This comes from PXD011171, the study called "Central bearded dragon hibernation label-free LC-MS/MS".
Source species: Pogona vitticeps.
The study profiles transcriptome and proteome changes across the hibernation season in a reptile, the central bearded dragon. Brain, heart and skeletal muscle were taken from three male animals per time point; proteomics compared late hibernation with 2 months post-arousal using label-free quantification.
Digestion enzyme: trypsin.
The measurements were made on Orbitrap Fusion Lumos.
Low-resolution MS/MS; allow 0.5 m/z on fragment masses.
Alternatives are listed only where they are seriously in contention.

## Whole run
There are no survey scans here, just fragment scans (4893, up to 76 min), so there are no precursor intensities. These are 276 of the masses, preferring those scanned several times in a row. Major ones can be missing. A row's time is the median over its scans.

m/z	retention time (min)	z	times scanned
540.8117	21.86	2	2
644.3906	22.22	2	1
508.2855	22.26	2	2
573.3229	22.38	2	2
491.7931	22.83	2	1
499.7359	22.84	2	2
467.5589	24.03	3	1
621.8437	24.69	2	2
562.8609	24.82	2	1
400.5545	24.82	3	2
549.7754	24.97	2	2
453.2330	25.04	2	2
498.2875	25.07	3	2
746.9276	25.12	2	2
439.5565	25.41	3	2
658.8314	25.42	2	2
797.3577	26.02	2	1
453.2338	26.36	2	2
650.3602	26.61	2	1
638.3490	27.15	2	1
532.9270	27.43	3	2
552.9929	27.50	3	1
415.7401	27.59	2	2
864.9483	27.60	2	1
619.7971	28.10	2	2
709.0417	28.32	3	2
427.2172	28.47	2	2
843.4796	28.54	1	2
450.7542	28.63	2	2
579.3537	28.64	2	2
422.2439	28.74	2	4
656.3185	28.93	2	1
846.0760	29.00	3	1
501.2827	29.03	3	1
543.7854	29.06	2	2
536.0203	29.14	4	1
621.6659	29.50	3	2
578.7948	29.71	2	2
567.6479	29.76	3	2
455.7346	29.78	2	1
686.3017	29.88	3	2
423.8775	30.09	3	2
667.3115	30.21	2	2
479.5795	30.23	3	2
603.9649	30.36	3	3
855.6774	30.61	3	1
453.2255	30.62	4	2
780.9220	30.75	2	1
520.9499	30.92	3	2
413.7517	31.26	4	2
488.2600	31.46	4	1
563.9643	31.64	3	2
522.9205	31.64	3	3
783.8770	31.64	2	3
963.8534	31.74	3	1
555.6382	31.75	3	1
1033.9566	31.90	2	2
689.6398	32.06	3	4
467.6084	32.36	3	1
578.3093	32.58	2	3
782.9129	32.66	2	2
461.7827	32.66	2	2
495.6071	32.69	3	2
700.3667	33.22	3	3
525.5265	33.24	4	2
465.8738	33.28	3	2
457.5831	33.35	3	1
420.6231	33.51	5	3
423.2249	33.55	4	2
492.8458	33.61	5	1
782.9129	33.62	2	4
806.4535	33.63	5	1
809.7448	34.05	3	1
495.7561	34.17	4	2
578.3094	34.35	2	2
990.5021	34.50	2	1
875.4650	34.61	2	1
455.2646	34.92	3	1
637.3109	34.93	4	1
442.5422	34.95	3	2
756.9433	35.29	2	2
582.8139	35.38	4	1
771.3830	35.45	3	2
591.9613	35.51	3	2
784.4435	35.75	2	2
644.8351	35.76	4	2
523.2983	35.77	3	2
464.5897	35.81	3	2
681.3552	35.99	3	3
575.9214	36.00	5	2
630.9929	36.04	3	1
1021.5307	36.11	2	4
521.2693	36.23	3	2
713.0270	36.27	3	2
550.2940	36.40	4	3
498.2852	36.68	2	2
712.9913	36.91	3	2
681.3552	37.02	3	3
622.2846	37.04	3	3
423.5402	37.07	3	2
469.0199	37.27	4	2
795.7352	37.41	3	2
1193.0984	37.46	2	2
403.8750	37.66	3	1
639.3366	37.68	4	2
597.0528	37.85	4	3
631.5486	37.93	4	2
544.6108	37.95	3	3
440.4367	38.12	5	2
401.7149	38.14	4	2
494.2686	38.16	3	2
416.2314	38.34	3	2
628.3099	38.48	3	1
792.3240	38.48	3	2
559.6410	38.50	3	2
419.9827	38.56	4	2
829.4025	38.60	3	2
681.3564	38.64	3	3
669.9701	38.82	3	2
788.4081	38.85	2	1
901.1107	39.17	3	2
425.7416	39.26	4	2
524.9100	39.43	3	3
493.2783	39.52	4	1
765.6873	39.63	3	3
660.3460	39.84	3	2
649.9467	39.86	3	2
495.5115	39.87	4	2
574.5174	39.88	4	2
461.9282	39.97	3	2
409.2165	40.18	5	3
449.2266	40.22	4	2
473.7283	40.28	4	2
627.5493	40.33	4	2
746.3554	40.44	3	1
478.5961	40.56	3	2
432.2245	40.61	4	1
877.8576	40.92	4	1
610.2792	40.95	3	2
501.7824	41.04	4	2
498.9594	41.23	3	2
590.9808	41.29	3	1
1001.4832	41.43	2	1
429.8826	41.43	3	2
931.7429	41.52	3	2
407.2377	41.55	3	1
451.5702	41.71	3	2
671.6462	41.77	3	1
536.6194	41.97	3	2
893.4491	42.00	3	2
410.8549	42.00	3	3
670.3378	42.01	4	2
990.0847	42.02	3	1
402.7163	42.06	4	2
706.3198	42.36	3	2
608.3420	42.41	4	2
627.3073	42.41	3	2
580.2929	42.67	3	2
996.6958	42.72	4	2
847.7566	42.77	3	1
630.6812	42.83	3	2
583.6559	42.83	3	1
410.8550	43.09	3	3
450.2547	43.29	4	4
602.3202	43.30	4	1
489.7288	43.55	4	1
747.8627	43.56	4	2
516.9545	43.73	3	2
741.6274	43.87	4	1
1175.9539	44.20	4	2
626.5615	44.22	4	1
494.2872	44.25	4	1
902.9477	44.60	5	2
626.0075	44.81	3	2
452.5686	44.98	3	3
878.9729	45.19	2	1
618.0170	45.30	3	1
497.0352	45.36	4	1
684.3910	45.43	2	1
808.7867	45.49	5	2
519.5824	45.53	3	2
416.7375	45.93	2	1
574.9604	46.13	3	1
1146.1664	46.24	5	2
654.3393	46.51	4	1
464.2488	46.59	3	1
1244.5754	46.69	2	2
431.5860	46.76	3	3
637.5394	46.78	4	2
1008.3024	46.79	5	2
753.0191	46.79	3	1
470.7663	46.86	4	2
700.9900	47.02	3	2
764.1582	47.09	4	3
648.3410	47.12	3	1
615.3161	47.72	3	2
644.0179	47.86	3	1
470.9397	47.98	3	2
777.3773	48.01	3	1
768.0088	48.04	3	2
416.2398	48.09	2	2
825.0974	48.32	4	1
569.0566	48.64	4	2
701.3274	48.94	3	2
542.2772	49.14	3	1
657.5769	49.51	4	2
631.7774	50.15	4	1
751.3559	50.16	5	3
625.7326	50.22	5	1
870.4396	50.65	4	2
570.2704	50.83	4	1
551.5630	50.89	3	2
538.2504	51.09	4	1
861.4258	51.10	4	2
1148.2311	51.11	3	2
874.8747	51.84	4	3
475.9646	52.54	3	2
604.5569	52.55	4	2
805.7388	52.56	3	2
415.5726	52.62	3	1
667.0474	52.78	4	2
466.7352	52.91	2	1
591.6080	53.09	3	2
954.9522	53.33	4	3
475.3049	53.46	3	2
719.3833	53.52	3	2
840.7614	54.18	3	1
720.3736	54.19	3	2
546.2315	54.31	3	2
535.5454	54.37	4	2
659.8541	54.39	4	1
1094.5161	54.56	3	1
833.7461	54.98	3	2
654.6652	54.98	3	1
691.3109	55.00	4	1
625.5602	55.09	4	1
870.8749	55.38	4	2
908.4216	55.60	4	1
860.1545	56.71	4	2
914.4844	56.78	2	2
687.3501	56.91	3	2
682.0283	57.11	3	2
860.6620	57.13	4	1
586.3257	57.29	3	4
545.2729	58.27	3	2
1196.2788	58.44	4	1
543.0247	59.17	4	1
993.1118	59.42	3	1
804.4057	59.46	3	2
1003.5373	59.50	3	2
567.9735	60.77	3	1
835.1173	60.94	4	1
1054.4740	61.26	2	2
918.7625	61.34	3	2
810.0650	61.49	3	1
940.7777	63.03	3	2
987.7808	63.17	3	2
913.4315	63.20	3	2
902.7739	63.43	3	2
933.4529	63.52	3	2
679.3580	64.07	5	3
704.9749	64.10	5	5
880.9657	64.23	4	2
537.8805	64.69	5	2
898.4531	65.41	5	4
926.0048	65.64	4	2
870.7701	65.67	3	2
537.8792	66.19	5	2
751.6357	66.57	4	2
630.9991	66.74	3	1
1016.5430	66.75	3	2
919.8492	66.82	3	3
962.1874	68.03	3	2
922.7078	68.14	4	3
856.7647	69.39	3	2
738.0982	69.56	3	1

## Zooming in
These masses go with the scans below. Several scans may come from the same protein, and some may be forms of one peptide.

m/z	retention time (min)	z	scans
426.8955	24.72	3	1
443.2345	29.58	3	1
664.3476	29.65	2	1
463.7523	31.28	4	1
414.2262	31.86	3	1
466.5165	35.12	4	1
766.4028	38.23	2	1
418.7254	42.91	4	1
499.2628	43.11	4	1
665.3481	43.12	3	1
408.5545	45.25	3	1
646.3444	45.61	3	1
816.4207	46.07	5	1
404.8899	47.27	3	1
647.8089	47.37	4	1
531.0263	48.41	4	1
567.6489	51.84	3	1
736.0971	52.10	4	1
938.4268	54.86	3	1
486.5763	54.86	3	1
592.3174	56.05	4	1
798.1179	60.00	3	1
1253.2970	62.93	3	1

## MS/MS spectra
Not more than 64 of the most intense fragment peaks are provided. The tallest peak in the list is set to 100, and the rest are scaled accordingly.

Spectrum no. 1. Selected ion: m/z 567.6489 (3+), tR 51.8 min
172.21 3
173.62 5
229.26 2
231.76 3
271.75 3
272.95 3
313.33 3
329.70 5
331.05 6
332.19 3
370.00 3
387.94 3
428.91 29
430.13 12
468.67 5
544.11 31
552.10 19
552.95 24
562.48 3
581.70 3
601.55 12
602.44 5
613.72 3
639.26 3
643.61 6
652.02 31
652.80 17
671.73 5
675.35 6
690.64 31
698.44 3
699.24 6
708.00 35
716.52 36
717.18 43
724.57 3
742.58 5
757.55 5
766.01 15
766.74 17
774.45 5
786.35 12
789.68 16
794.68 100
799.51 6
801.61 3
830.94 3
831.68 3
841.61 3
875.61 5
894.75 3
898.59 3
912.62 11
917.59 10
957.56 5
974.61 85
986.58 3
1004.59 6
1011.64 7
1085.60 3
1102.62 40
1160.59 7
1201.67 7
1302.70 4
What each peak is:
- 690.64: y6
- 789.68: y7
- 917.59: y8
- 974.61: y9
- 1102.62: y10
- 552.10: y10(2+)
- 1201.67: y11
- 601.55: y11(2+)
- 1302.70: y12
- 652.02: y12(2+)
- 716.52: y13(2+)
- 766.01: y14(2+)
- 794.68: y15(2+)
- 912.62: b9
- 1011.64: b10
- 786.35: y15-NH3(2+)
First choice: LGVETVKGQVFDVGPR
How sure: confident
Source protein: Mitogen-activated protein kinase (MAPK3, A0A6J0U5L5)

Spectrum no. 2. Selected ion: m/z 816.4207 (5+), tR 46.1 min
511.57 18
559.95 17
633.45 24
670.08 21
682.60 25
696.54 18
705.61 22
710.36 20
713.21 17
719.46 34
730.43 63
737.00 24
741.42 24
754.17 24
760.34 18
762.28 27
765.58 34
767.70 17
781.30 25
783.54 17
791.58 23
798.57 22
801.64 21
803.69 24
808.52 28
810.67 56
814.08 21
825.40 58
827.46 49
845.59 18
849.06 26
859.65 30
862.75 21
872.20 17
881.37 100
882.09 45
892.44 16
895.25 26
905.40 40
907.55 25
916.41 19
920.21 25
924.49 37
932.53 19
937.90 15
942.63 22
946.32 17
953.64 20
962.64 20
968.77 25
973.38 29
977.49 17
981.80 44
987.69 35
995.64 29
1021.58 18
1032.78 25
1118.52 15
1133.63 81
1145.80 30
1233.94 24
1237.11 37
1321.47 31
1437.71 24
What each peak is: -
First choice: unassigned

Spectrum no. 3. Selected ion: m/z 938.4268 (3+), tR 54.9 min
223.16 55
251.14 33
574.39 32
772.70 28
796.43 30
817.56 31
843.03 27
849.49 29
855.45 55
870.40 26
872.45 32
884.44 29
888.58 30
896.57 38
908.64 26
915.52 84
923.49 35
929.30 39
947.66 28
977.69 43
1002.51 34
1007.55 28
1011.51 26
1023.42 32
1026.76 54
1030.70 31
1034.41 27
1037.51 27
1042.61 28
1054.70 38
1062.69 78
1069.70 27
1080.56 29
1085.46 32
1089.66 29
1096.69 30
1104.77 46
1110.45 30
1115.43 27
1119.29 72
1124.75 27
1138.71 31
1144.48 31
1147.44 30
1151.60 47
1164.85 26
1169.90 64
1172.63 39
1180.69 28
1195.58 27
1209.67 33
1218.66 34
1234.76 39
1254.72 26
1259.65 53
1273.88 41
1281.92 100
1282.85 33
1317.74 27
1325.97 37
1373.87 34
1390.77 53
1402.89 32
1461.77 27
What each peak is:
- 915.52: y8
- 1172.63: y11
- 1259.65: y12
- 1390.77: y13
- 1461.77: y14
- 1104.77: y21(2+)
- 1011.51: y9-NH3
- 870.40: b10-H2O
- 884.44: b19-H2O(2+)
- 1007.55: a11
First choice: TSGGTDSPNAFDMAAMSGSLPETSKPTR
How sure: fairly confident
Source protein: Epsin-1 isoform X1 (EPN1, A0A6J0U5G0)

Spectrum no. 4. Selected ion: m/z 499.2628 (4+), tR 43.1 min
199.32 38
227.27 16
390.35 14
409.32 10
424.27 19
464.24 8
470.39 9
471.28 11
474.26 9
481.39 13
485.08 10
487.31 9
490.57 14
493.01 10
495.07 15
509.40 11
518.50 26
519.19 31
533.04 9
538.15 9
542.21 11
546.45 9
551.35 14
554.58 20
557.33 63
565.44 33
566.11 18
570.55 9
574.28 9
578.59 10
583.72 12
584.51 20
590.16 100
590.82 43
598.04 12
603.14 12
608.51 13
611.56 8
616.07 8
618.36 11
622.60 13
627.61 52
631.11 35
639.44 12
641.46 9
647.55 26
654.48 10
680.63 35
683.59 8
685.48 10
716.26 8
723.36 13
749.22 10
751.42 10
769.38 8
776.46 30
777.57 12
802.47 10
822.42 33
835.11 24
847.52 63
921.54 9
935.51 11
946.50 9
What each peak is:
- 390.35: y3
- 518.50: y4
- 647.55: y5
- 776.46: y6
- 847.52: y7
- 946.50: y8
- 509.40: y9(2+)
- 631.11: y11(2+)
- 680.63: y12(2+)
- 749.22: y13(2+)
- 835.11: y15(2+)
- 557.33: y15(3+)
- 590.16: y16(3+)
- 227.27: b2
- 199.32: a2
- 470.39: a5
- 495.07: parent-H2O(4+)
First choice: LLVDGHVENAVAEEKSQR
How sure: confident
Source protein: Alpha-taxilin (TXLNA, A0A6J0U640)

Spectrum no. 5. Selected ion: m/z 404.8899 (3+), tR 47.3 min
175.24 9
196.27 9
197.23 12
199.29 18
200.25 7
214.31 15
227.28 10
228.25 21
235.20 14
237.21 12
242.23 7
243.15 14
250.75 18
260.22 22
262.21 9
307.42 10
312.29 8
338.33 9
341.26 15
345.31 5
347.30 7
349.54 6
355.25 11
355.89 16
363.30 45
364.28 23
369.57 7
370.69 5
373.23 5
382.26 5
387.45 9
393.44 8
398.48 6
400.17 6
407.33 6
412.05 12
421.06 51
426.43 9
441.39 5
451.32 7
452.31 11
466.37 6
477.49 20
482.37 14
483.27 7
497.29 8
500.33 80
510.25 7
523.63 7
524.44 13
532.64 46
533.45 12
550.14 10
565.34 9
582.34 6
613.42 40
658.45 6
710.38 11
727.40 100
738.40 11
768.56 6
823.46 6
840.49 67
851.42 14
What each peak is:
- 175.24: y1
- 262.21: y2
- 363.30: y3
- 500.33: y4
- 250.75: y4(2+)
- 613.42: y5
- 307.42: y5(2+)
- 727.40: y6
- 840.49: y7
- 421.06: y7(2+)
- 477.49: y8(2+)
- 260.22: b2
- 373.23: b3
- 710.38: y6-NH3
- 823.46: y7-NH3
- 242.23: b2-H2O
- 582.34: b5-H2O
- 243.15: b2-NH3 or y6(3+)
- 355.25: b3-H2O or y6-H2O(2+)
First choice: MQILNIHTSR
How sure: confident
Source protein: Vesicle-fusing ATPase (NSF, A0A6J0U1B5)

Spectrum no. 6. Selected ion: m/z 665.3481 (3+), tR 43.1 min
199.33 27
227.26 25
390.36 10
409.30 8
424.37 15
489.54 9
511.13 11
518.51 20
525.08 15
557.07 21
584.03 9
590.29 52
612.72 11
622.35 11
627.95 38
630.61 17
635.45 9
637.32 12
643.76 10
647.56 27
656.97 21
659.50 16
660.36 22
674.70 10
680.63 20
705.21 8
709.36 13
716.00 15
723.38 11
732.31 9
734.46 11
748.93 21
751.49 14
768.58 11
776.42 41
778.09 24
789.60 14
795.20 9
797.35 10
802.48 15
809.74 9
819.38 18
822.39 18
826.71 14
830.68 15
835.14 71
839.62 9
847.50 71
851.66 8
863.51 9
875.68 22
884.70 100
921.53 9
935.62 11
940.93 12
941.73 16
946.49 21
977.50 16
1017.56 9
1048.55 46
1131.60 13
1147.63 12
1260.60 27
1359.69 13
The same neutral mass as scan 4, at another charge and at about the same time. Recurring here: scan 4's y5, y6, y7, y8, y12(2+), y13(2+), y15(2+) and y16(3+).
What each peak is:
- 390.36: y3
- 518.51: y4
- 647.56: y5
- 776.42: y6
- 847.50: y7
- 946.49: y8
- 1017.56: y9
- 1131.60: y10
- 1260.60: y11
- 1359.69: y12
- 680.63: y12(2+)
- 748.93: y13(2+)
- 835.14: y15(2+)
- 884.70: y16(2+)
- 590.29: y16(3+)
- 940.93: y17(2+)
- 627.95: y17(3+)
- 227.26: b2
- 635.45: b6
- 734.46: b7
- 863.51: b8
- 977.50: b9
- 489.54: b9(2+)
- 1048.55: b10
- 525.08: b10(2+)
- 1147.63: b11
- 674.70: b13(2+)
- 199.33: a2
- 659.50: parent-H2O(3+)
First choice: LLVDGHVENAVAEEKSQR
How sure: confident
Source protein: Alpha-taxilin (TXLNA, A0A6J0U640)

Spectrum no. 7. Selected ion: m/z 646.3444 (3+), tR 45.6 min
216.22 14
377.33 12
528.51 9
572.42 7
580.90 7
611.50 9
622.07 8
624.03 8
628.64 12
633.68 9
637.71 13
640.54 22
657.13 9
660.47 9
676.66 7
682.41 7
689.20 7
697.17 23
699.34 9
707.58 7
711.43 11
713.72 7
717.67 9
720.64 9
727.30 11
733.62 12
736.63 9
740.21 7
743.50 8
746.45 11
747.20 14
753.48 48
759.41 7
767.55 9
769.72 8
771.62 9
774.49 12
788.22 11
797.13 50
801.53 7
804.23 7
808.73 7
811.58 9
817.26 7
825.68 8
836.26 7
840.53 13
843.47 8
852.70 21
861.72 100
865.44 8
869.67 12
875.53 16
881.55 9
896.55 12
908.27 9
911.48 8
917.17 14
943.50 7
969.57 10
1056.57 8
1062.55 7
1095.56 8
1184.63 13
What each peak is:
- 528.51: y4
- 753.48: y6
- 377.33: y6(2+)
- 881.55: y7
- 697.17: y11(2+)
- 746.45: y12(2+)
- 797.13: y13(2+)
- 861.72: y14(2+)
- 216.22: b2
- 943.50: b8
- 1056.57: b9
- 1184.63: b10
- 769.72: b13(2+)
- 788.22: y13-H2O(2+)
- 852.70: y14-H2O(2+)
First choice: SQETVIRELQPQQQPR
How sure: confident
Source protein: Afadin isoform X1 (AFDN, A0A6J0UT90)

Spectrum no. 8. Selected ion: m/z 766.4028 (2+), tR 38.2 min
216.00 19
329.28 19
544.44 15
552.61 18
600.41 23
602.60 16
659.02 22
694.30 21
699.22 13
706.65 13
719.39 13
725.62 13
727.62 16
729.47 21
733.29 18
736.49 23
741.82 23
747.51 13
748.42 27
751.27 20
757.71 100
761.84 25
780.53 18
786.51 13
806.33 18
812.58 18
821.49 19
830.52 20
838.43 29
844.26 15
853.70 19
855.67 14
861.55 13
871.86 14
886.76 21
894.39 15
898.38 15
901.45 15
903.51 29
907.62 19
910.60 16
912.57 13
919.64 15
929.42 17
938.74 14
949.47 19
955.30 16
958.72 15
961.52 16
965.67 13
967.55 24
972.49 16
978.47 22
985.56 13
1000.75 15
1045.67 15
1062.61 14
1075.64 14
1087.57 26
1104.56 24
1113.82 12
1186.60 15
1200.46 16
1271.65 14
What each peak is:
- 751.27: y6
- 838.43: y7
- 967.55: y8
- 1104.56: y9
- 659.02: y11(2+)
- 216.00: b2
- 329.28: b3
- 694.30: b6
- 949.47: y8-H2O
- 1186.60: y10-NH3
- 757.71: parent-H2O(2+)
First choice: TNIVHESYIGRSR
How sure: confident
Source protein: Myelin-associated glycoprotein isoform X2 (MAG, A0A6J0V3V9)

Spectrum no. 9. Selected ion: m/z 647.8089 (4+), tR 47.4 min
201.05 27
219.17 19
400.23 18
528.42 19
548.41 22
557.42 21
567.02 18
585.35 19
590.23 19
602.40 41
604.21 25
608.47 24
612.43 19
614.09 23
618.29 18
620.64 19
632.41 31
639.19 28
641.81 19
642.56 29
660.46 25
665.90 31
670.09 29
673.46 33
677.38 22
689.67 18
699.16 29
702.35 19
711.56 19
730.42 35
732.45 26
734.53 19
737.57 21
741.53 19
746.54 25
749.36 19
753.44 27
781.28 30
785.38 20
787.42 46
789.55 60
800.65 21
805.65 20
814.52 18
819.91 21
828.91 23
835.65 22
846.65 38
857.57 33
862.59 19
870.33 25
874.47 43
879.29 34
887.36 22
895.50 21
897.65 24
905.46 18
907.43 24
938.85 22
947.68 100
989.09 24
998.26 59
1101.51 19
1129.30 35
What each peak is:
- 400.23: y3
- 602.40: y5
- 673.46: y6
- 787.42: y7
- 874.47: y8
- 1101.51: y11
- 608.47: y12(2+)
- 789.55: y15(2+)
- 846.65: y16(2+)
- 947.68: y18(2+)
- 632.41: y18(3+)
- 998.26: y19(2+)
- 665.90: y19(3+)
- 1129.30: y21(2+)
- 819.91: y23(3+)
- 219.17: b2
- 805.65: b23(3+)
- 585.35: y5-NH3
- 879.29: b8-H2O
- 201.05: b2-H2O or y3(2+)
First choice: MSLDFTSDNPQHNGGISNATTPKR
How sure: confident
Source protein: Endophilin-A1 isoform X2 (SH3GL2, A0ABM5FRX4)

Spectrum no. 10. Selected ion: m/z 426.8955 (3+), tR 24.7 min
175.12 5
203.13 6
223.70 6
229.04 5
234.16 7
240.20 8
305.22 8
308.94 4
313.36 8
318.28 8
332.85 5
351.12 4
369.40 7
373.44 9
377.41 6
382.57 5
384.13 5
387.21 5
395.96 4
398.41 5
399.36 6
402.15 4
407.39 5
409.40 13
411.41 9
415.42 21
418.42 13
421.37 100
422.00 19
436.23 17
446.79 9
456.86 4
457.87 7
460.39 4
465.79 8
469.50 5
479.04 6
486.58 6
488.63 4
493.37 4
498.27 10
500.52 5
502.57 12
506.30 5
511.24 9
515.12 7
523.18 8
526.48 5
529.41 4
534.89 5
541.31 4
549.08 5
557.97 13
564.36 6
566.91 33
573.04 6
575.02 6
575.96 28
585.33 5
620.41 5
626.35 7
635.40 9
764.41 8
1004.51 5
What each peak is: -
First choice: unassigned

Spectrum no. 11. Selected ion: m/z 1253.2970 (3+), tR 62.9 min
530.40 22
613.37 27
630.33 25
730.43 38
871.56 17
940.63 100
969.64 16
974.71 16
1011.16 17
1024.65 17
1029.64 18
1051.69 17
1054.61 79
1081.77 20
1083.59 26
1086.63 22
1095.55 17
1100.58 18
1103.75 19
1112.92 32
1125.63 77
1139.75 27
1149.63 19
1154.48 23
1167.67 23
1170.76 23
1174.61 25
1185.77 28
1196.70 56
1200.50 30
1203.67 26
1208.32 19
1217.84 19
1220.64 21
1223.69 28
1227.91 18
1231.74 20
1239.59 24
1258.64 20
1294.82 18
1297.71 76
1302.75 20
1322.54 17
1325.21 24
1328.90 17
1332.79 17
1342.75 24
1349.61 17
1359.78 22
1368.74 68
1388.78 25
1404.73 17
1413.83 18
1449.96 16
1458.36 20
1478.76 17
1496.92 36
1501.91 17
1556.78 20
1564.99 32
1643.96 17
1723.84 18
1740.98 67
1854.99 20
What each peak is:
- 530.40: y4
- 730.43: y6
- 940.63: y8
- 1054.61: y9
- 1125.63: y10
- 1196.70: y11
- 1297.71: y12
- 1368.74: y13
- 1496.92: y14
- 1643.96: y15
- 1740.98: y16
- 1854.99: y17
- 1200.50: y23(2+)
- 1564.99: y32(2+)
- 630.33: b6
- 1100.58: b12
- 1258.64: b14
- 1359.78: b15
- 1458.36: b31(2+)
- 1083.59: b12-NH3
- 1154.48: b13-NH3
First choice: ASNPFLPSGSAAASTPSASTTNPFQATAANPLSLNQLR
How sure: fairly confident
Source protein: Epsin-1 isoform X1 (EPN1, A0A6J0U5G0)

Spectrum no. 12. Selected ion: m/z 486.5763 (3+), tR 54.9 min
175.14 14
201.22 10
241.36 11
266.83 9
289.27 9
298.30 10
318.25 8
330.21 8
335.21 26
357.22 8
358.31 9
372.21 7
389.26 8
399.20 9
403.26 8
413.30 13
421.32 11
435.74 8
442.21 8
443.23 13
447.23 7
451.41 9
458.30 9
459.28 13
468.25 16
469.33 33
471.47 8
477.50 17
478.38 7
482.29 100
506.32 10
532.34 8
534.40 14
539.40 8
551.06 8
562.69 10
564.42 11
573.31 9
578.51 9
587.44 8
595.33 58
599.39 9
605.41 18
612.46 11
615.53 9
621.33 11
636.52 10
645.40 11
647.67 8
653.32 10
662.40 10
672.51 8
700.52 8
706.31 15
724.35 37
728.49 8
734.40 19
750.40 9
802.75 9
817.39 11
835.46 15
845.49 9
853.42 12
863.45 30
What each peak is:
- 175.14: y1
- 335.21: y2
- 482.29: y3
- 595.33: y4
- 298.30: y4(2+)
- 724.35: y5
- 853.42: y6
- 421.32: b3
- 534.40: b4
- 605.41: b5
- 734.40: b6
- 863.45: b7
- 318.25: y2-NH3
- 403.26: b3-H2O
- 587.44: b5-H2O
- 506.32: a4
First choice: YKEIAEELFC[+57.0215]R
How sure: confident
Source protein: AMP deaminase (AMPD2, A0A6J0ULL4)

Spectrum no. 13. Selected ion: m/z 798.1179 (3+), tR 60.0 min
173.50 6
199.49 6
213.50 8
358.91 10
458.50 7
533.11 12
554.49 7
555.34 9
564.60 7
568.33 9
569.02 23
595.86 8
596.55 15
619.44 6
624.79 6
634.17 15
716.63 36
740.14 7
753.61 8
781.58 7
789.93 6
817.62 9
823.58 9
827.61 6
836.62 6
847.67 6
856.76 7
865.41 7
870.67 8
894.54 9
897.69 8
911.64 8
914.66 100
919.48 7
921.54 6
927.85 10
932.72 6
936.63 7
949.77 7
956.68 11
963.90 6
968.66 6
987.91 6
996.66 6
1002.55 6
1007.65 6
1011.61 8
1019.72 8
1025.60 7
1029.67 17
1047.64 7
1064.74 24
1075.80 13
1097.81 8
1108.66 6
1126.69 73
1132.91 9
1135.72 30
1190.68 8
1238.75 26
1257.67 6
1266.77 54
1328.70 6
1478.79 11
What each peak is:
- 619.44: y5
- 358.91: y6(2+)
- 817.62: y7
- 914.66: y8
- 1029.67: y9
- 1126.69: y10
- 1257.67: y11
- 1328.70: y12
- 1019.72: y18(2+)
- 1132.91: y20(2+)
- 753.61: b6
- 949.77: b8
- 1064.74: b9
- 533.11: b9(2+)
- 1135.72: b10
- 568.33: b10(2+)
- 1266.77: b11
- 634.17: b11(2+)
- 1478.79: b13
- 1011.61: y9-H2O
- 1108.66: y10-H2O
- 932.72: b8-NH3
- 1047.64: b9-NH3
- 596.55: a5
- 716.63: y6 or b19(3+)
First choice: KLLLREPVDAMPDPTPFLLAR
How sure: confident
Source protein: Coiled-coil domain-containing protein 92 isoform X1 (CCDC92, A0A6J0T7N4)

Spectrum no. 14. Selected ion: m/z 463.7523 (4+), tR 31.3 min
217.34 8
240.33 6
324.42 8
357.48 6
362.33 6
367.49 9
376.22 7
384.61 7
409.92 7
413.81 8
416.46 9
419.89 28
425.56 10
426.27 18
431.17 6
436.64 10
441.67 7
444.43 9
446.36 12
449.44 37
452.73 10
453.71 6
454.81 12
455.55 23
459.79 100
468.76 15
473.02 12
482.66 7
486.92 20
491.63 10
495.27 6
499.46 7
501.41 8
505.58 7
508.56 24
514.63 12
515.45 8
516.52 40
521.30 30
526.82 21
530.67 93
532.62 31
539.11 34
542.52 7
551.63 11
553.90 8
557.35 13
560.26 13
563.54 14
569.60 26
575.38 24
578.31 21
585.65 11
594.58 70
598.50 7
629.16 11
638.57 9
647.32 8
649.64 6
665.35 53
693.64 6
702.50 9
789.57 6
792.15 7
What each peak is: -
First choice: none found

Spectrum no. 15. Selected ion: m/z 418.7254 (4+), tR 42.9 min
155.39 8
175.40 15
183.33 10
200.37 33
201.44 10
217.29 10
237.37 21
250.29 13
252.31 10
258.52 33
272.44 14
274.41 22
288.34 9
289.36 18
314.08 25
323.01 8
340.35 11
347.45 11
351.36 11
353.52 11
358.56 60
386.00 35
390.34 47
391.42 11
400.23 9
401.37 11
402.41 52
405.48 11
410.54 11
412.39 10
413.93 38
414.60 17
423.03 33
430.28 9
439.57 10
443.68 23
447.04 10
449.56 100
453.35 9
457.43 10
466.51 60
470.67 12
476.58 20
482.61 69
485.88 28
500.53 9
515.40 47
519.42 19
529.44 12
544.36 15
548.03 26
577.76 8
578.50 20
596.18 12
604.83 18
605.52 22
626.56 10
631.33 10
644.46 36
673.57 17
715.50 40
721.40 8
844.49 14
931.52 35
What each peak is:
- 402.41: y3
- 515.40: y4
- 258.52: y4(2+)
- 644.46: y5
- 715.50: y6
- 358.56: y6(2+)
- 844.49: y7
- 423.03: y7(2+)
- 931.52: y8
- 466.51: y8(2+)
- 548.03: y9(2+)
- 604.83: y10(2+)
- 673.57: y11(2+)
- 449.56: y11(3+)
- 482.61: y12(3+)
First choice: NIVHNYSEAEIKVR
How sure: confident
Source protein: Epsin-1 isoform X1 (EPN1, A0A6J0U5G0)

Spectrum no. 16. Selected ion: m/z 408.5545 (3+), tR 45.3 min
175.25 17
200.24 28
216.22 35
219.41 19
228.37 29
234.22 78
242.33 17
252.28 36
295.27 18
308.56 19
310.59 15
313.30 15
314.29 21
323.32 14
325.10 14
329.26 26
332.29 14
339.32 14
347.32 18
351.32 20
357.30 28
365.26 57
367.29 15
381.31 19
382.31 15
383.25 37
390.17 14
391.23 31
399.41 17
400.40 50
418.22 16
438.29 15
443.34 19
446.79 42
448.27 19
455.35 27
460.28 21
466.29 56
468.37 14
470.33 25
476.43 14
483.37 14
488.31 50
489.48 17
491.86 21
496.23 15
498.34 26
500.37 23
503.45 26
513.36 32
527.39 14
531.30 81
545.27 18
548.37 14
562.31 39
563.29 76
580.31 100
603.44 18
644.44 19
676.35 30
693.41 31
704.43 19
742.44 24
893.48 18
What each peak is:
- 234.22: y2
- 365.26: y3
- 466.29: y4
- 580.31: y5
- 693.41: y6
- 200.24: b2
- 313.30: b3
- 400.40: b4
- 531.30: b5
- 644.44: b6
- 448.27: y4-H2O
- 295.27: b3-H2O
- 383.25: b4-NH3
- 347.32: y6(2+) or y3-H2O
First choice: AKLSMLNTMSK
How sure: confident
Source protein: Endophilin-A1 isoform X2 (SH3GL2, A0ABM5FRX4)

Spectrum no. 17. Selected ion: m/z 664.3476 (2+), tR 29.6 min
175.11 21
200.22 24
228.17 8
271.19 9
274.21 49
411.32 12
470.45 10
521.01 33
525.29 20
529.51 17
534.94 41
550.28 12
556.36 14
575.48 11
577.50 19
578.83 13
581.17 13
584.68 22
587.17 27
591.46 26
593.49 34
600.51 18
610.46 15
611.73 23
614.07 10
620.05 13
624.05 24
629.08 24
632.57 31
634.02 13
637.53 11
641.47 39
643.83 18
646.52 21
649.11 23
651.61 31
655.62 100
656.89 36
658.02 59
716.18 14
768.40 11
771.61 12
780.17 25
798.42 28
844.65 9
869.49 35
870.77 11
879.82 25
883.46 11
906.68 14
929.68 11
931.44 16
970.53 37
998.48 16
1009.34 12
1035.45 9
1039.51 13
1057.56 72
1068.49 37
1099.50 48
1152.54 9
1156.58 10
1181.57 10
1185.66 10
What each peak is:
- 798.42: y6
- 869.49: y7
- 970.53: y8
- 1057.56: y9
- 529.51: y9(2+)
- 1185.66: y10
- 593.49: y10(2+)
- 629.08: y11(2+)
- 271.19: b3
- 931.44: b9
- 1068.49: b10
- 534.94: b10(2+)
- 1181.57: b11
- 591.46: b11(2+)
- 1039.51: y9-H2O
- 655.62: parent-H2O(2+)
First choice: AAQSTAMNRHIK
How sure: confident
Source protein: Vesicle-fusing ATPase (NSF, A0A6J0U1B5)

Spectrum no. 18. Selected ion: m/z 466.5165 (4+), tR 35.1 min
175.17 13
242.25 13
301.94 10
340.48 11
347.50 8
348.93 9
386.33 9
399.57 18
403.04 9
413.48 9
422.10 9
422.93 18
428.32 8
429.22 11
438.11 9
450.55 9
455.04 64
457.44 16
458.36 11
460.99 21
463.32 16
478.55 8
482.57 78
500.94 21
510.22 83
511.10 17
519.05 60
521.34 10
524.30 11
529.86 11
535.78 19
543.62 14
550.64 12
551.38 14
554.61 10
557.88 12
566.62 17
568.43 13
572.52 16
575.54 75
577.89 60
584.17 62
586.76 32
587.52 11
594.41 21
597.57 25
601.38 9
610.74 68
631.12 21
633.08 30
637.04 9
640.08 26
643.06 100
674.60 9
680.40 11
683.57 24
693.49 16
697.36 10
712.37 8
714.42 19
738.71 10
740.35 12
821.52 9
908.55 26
What each peak is:
- 601.38: y5
- 714.42: y6
- 478.55: y8(2+)
- 610.74: y10(2+)
- 386.33: b6(2+)
- 908.55: b7
- 455.04: b7(2+)
- 575.54: b9(2+)
- 242.25: a2 or y2-H2O
First choice: RLMLEKHIQLM[+15.9949]HGIK
How sure: fairly confident
Source protein: Zinc finger protein 532 isoform X1 (ZNF532, A0A6J0UMS8)

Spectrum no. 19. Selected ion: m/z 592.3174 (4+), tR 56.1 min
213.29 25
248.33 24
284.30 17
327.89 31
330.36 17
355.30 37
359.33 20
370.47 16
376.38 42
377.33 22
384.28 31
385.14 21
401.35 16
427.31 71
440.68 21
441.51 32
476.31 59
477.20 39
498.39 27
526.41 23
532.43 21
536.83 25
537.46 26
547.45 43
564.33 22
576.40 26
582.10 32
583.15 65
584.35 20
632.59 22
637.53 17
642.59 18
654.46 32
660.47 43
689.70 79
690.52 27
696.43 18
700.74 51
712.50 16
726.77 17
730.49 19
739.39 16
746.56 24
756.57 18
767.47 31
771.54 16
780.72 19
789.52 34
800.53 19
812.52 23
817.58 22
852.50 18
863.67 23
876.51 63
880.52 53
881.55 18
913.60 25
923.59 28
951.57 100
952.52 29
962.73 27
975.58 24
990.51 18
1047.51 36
What each peak is:
- 248.33: y2
- 476.31: y4
- 547.45: y5
- 660.47: y6
- 789.52: y7
- 876.51: y8
- 800.53: y15(2+)
- 526.41: b4
- 654.46: b5
- 327.89: b5(2+)
- 767.47: b6
- 384.28: b6(2+)
- 880.52: b7
- 951.57: b8
- 689.70: b12(2+)
- 771.54: y7-H2O
- 923.59: a8
- 881.55: b7 M+1
- 952.52: b8 M+1
First choice: MRTHQLLAPDVDISELAVETK
How sure: confident
Source protein: Vesicle-fusing ATPase (NSF, A0A6J0U1B5)

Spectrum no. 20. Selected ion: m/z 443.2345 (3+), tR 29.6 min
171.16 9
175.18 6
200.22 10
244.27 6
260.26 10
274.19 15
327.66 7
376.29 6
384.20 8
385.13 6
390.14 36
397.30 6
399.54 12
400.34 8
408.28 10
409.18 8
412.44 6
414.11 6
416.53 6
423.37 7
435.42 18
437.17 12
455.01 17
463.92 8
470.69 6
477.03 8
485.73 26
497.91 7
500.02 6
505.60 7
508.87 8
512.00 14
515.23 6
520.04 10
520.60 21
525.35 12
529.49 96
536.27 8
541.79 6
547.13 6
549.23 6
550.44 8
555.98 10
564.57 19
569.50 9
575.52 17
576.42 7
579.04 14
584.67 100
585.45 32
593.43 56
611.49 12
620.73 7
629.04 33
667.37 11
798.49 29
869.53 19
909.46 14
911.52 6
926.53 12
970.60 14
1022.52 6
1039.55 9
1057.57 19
The same neutral mass as scan 17, in a different charge state and at about the same time. Shared peaks include scan 17's y6, y7, y8, y9, y9(2+), y10(2+) and y11(2+).
What each peak is:
- 260.26: y2
- 397.30: y3
- 667.37: y5
- 798.49: y6
- 869.53: y7
- 435.42: y7(2+)
- 970.60: y8
- 485.73: y8(2+)
- 1057.57: y9
- 529.49: y9(2+)
- 593.43: y10(2+)
- 629.04: y11(2+)
- 536.27: y4-NH3
- 477.03: y8-H2O(2+)
- 390.14: y10-H2O(3+)
First choice: AAQSTAMNRHIK
How sure: confident
Source protein: Vesicle-fusing ATPase (NSF, A0A6J0U1B5)

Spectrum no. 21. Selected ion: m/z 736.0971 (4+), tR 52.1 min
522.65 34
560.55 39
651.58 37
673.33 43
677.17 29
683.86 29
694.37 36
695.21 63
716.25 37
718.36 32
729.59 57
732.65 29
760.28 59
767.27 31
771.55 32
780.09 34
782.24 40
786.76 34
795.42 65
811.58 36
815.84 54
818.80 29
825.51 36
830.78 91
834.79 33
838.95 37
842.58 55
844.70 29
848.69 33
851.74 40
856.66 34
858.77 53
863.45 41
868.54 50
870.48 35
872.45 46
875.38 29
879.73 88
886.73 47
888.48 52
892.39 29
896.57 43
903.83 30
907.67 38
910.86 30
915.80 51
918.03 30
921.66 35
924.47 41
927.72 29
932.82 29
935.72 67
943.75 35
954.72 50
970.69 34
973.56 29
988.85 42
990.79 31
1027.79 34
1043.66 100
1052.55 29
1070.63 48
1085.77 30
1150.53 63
What each peak is:
- 1043.66: y9
- 760.28: y14(2+)
- 795.42: y15(2+)
- 896.57: y17(2+)
- 1027.79: y19(2+)
- 888.48: b10
- 1150.53: b12
- 677.17: b14(2+)
- 932.82: b28(3+)
First choice: TSGGTDSPNAFDMAAMSGSLPETSKPTRK
How sure: fairly confident
Source protein: Epsin-1 isoform X1 (EPN1, A0A6J0U5G0)

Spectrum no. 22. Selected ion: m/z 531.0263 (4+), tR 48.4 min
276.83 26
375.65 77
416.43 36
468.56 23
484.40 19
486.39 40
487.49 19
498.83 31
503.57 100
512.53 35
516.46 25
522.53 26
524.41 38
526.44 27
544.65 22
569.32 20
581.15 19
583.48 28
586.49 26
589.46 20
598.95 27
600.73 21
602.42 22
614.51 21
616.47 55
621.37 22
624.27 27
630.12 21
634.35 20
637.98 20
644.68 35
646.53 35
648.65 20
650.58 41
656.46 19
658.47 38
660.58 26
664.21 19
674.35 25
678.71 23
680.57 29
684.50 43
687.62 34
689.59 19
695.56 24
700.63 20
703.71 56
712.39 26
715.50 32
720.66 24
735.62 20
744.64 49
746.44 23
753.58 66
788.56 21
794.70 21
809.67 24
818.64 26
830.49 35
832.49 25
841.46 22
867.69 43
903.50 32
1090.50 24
What each peak is:
- 503.57: y4
- 832.49: y7
- 903.50: y8
- 516.46: y9(2+)
- 581.15: y10(2+)
- 646.53: y11(2+)
- 867.69: y15(2+)
- 650.58: y17(3+)
- 684.50: y18(3+)
- 715.50: b7
- 830.49: b8
- 1090.50: b10
- 616.47: y5 or b6
- 703.71: y6 or y12(2+)
- 744.64: b14-H2O(2+) or y13-H2O(2+)
- 753.58: y13(2+) or b14(2+)
First choice: ATSKVEVDMEKAESLQVTR
How sure: confident
Source protein: Vesicle-fusing ATPase (NSF, A0A6J0U1B5)

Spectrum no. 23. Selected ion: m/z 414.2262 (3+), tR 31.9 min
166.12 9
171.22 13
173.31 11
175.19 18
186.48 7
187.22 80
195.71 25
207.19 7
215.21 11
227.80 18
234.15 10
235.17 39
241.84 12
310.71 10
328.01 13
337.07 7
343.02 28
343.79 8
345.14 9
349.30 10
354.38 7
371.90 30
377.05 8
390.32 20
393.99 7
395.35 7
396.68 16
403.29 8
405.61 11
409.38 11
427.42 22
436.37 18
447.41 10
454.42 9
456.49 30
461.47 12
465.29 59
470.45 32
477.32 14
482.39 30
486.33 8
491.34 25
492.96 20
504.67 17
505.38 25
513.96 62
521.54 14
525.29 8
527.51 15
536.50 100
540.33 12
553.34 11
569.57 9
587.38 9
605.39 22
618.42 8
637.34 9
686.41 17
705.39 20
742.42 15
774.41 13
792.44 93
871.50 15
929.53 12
What each peak is:
- 175.19: y1
- 390.32: y3
- 195.71: y3(2+)
- 505.38: y4
- 618.42: y5
- 207.19: y5(3+)
- 705.39: y6
- 792.44: y7
- 396.68: y7(2+)
- 929.53: y8
- 465.29: y8(2+)
- 513.96: y9(2+)
- 215.21: b2
- 456.49: y8-H2O(2+)
- 605.39: b6-H2O
- 187.22: a2
First choice: TIPHSSLDSKR
How sure: confident
Source protein: Neurocan core protein isoform X1 (NCAN, A0A6J0VGU5)

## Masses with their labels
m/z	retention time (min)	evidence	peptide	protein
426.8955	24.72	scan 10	not assigned	-
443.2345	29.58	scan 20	AAQSTAMNRHIK	NSF
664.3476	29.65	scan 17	AAQSTAMNRHIK	NSF
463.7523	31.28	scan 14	not assigned	-
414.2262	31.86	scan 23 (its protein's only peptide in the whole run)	TIPHSSLDSKR	NCAN (rests on one peptide)
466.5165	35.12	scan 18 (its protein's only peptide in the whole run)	RLMLEKHIQLM[+15.9949]HGIK	ZNF532 (rests on one peptide)
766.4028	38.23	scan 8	TNIVHESYIGRSR	MAG
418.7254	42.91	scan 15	NIVHNYSEAEIKVR	EPN1
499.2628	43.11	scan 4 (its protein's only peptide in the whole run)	LLVDGHVENAVAEEKSQR	TXLNA (rests on one peptide)
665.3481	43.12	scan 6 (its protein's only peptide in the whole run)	LLVDGHVENAVAEEKSQR	TXLNA (rests on one peptide)
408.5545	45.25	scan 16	AKLSMLNTMSK	SH3GL2
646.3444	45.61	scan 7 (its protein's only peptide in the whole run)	SQETVIRELQPQQQPR	AFDN (rests on one peptide)
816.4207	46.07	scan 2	not assigned	-
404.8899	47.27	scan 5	MQILNIHTSR	NSF
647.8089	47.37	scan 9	MSLDFTSDNPQHNGGISNATTPKR	SH3GL2
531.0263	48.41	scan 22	ATSKVEVDMEKAESLQVTR	NSF
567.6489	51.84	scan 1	LGVETVKGQVFDVGPR	MAPK3
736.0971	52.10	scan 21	TSGGTDSPNAFDMAAMSGSLPETSKPTRK	EPN1
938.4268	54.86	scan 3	TSGGTDSPNAFDMAAMSGSLPETSKPTR	EPN1
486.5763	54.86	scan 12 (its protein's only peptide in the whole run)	YKEIAEELFC[+57.0215]R	AMPD2 (rests on one peptide)
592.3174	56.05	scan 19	MRTHQLLAPDVDISELAVETK	NSF
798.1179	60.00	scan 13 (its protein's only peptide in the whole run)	KLLLREPVDAMPDPTPFLLAR	CCDC92 (rests on one peptide)
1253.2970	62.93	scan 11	ASNPFLPSGSAAASTPSASTTNPFQATAANPLSLNQLR	EPN1

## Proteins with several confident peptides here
- Scans 3, 11, 15 and 21: 4 peptides of Epsin-1 isoform X1 (EPN1, A0A6J0U5G0). These scans cover residues 12-25, 451-479 and 510-547 of its 632 residues.
- Scans 5, 17, 19, 20 and 22: 4 peptides of Vesicle-fusing ATPase (NSF, A0A6J0U1B5). These scans cover residues 404-434 and 447-477 of its 742 residues.
- Scans 9 and 16: 2 peptides of Endophilin-A1 isoform X2 (SH3GL2, A0ABM5FRX4). These scans cover residues 66-76 and 261-284 of its 351 residues.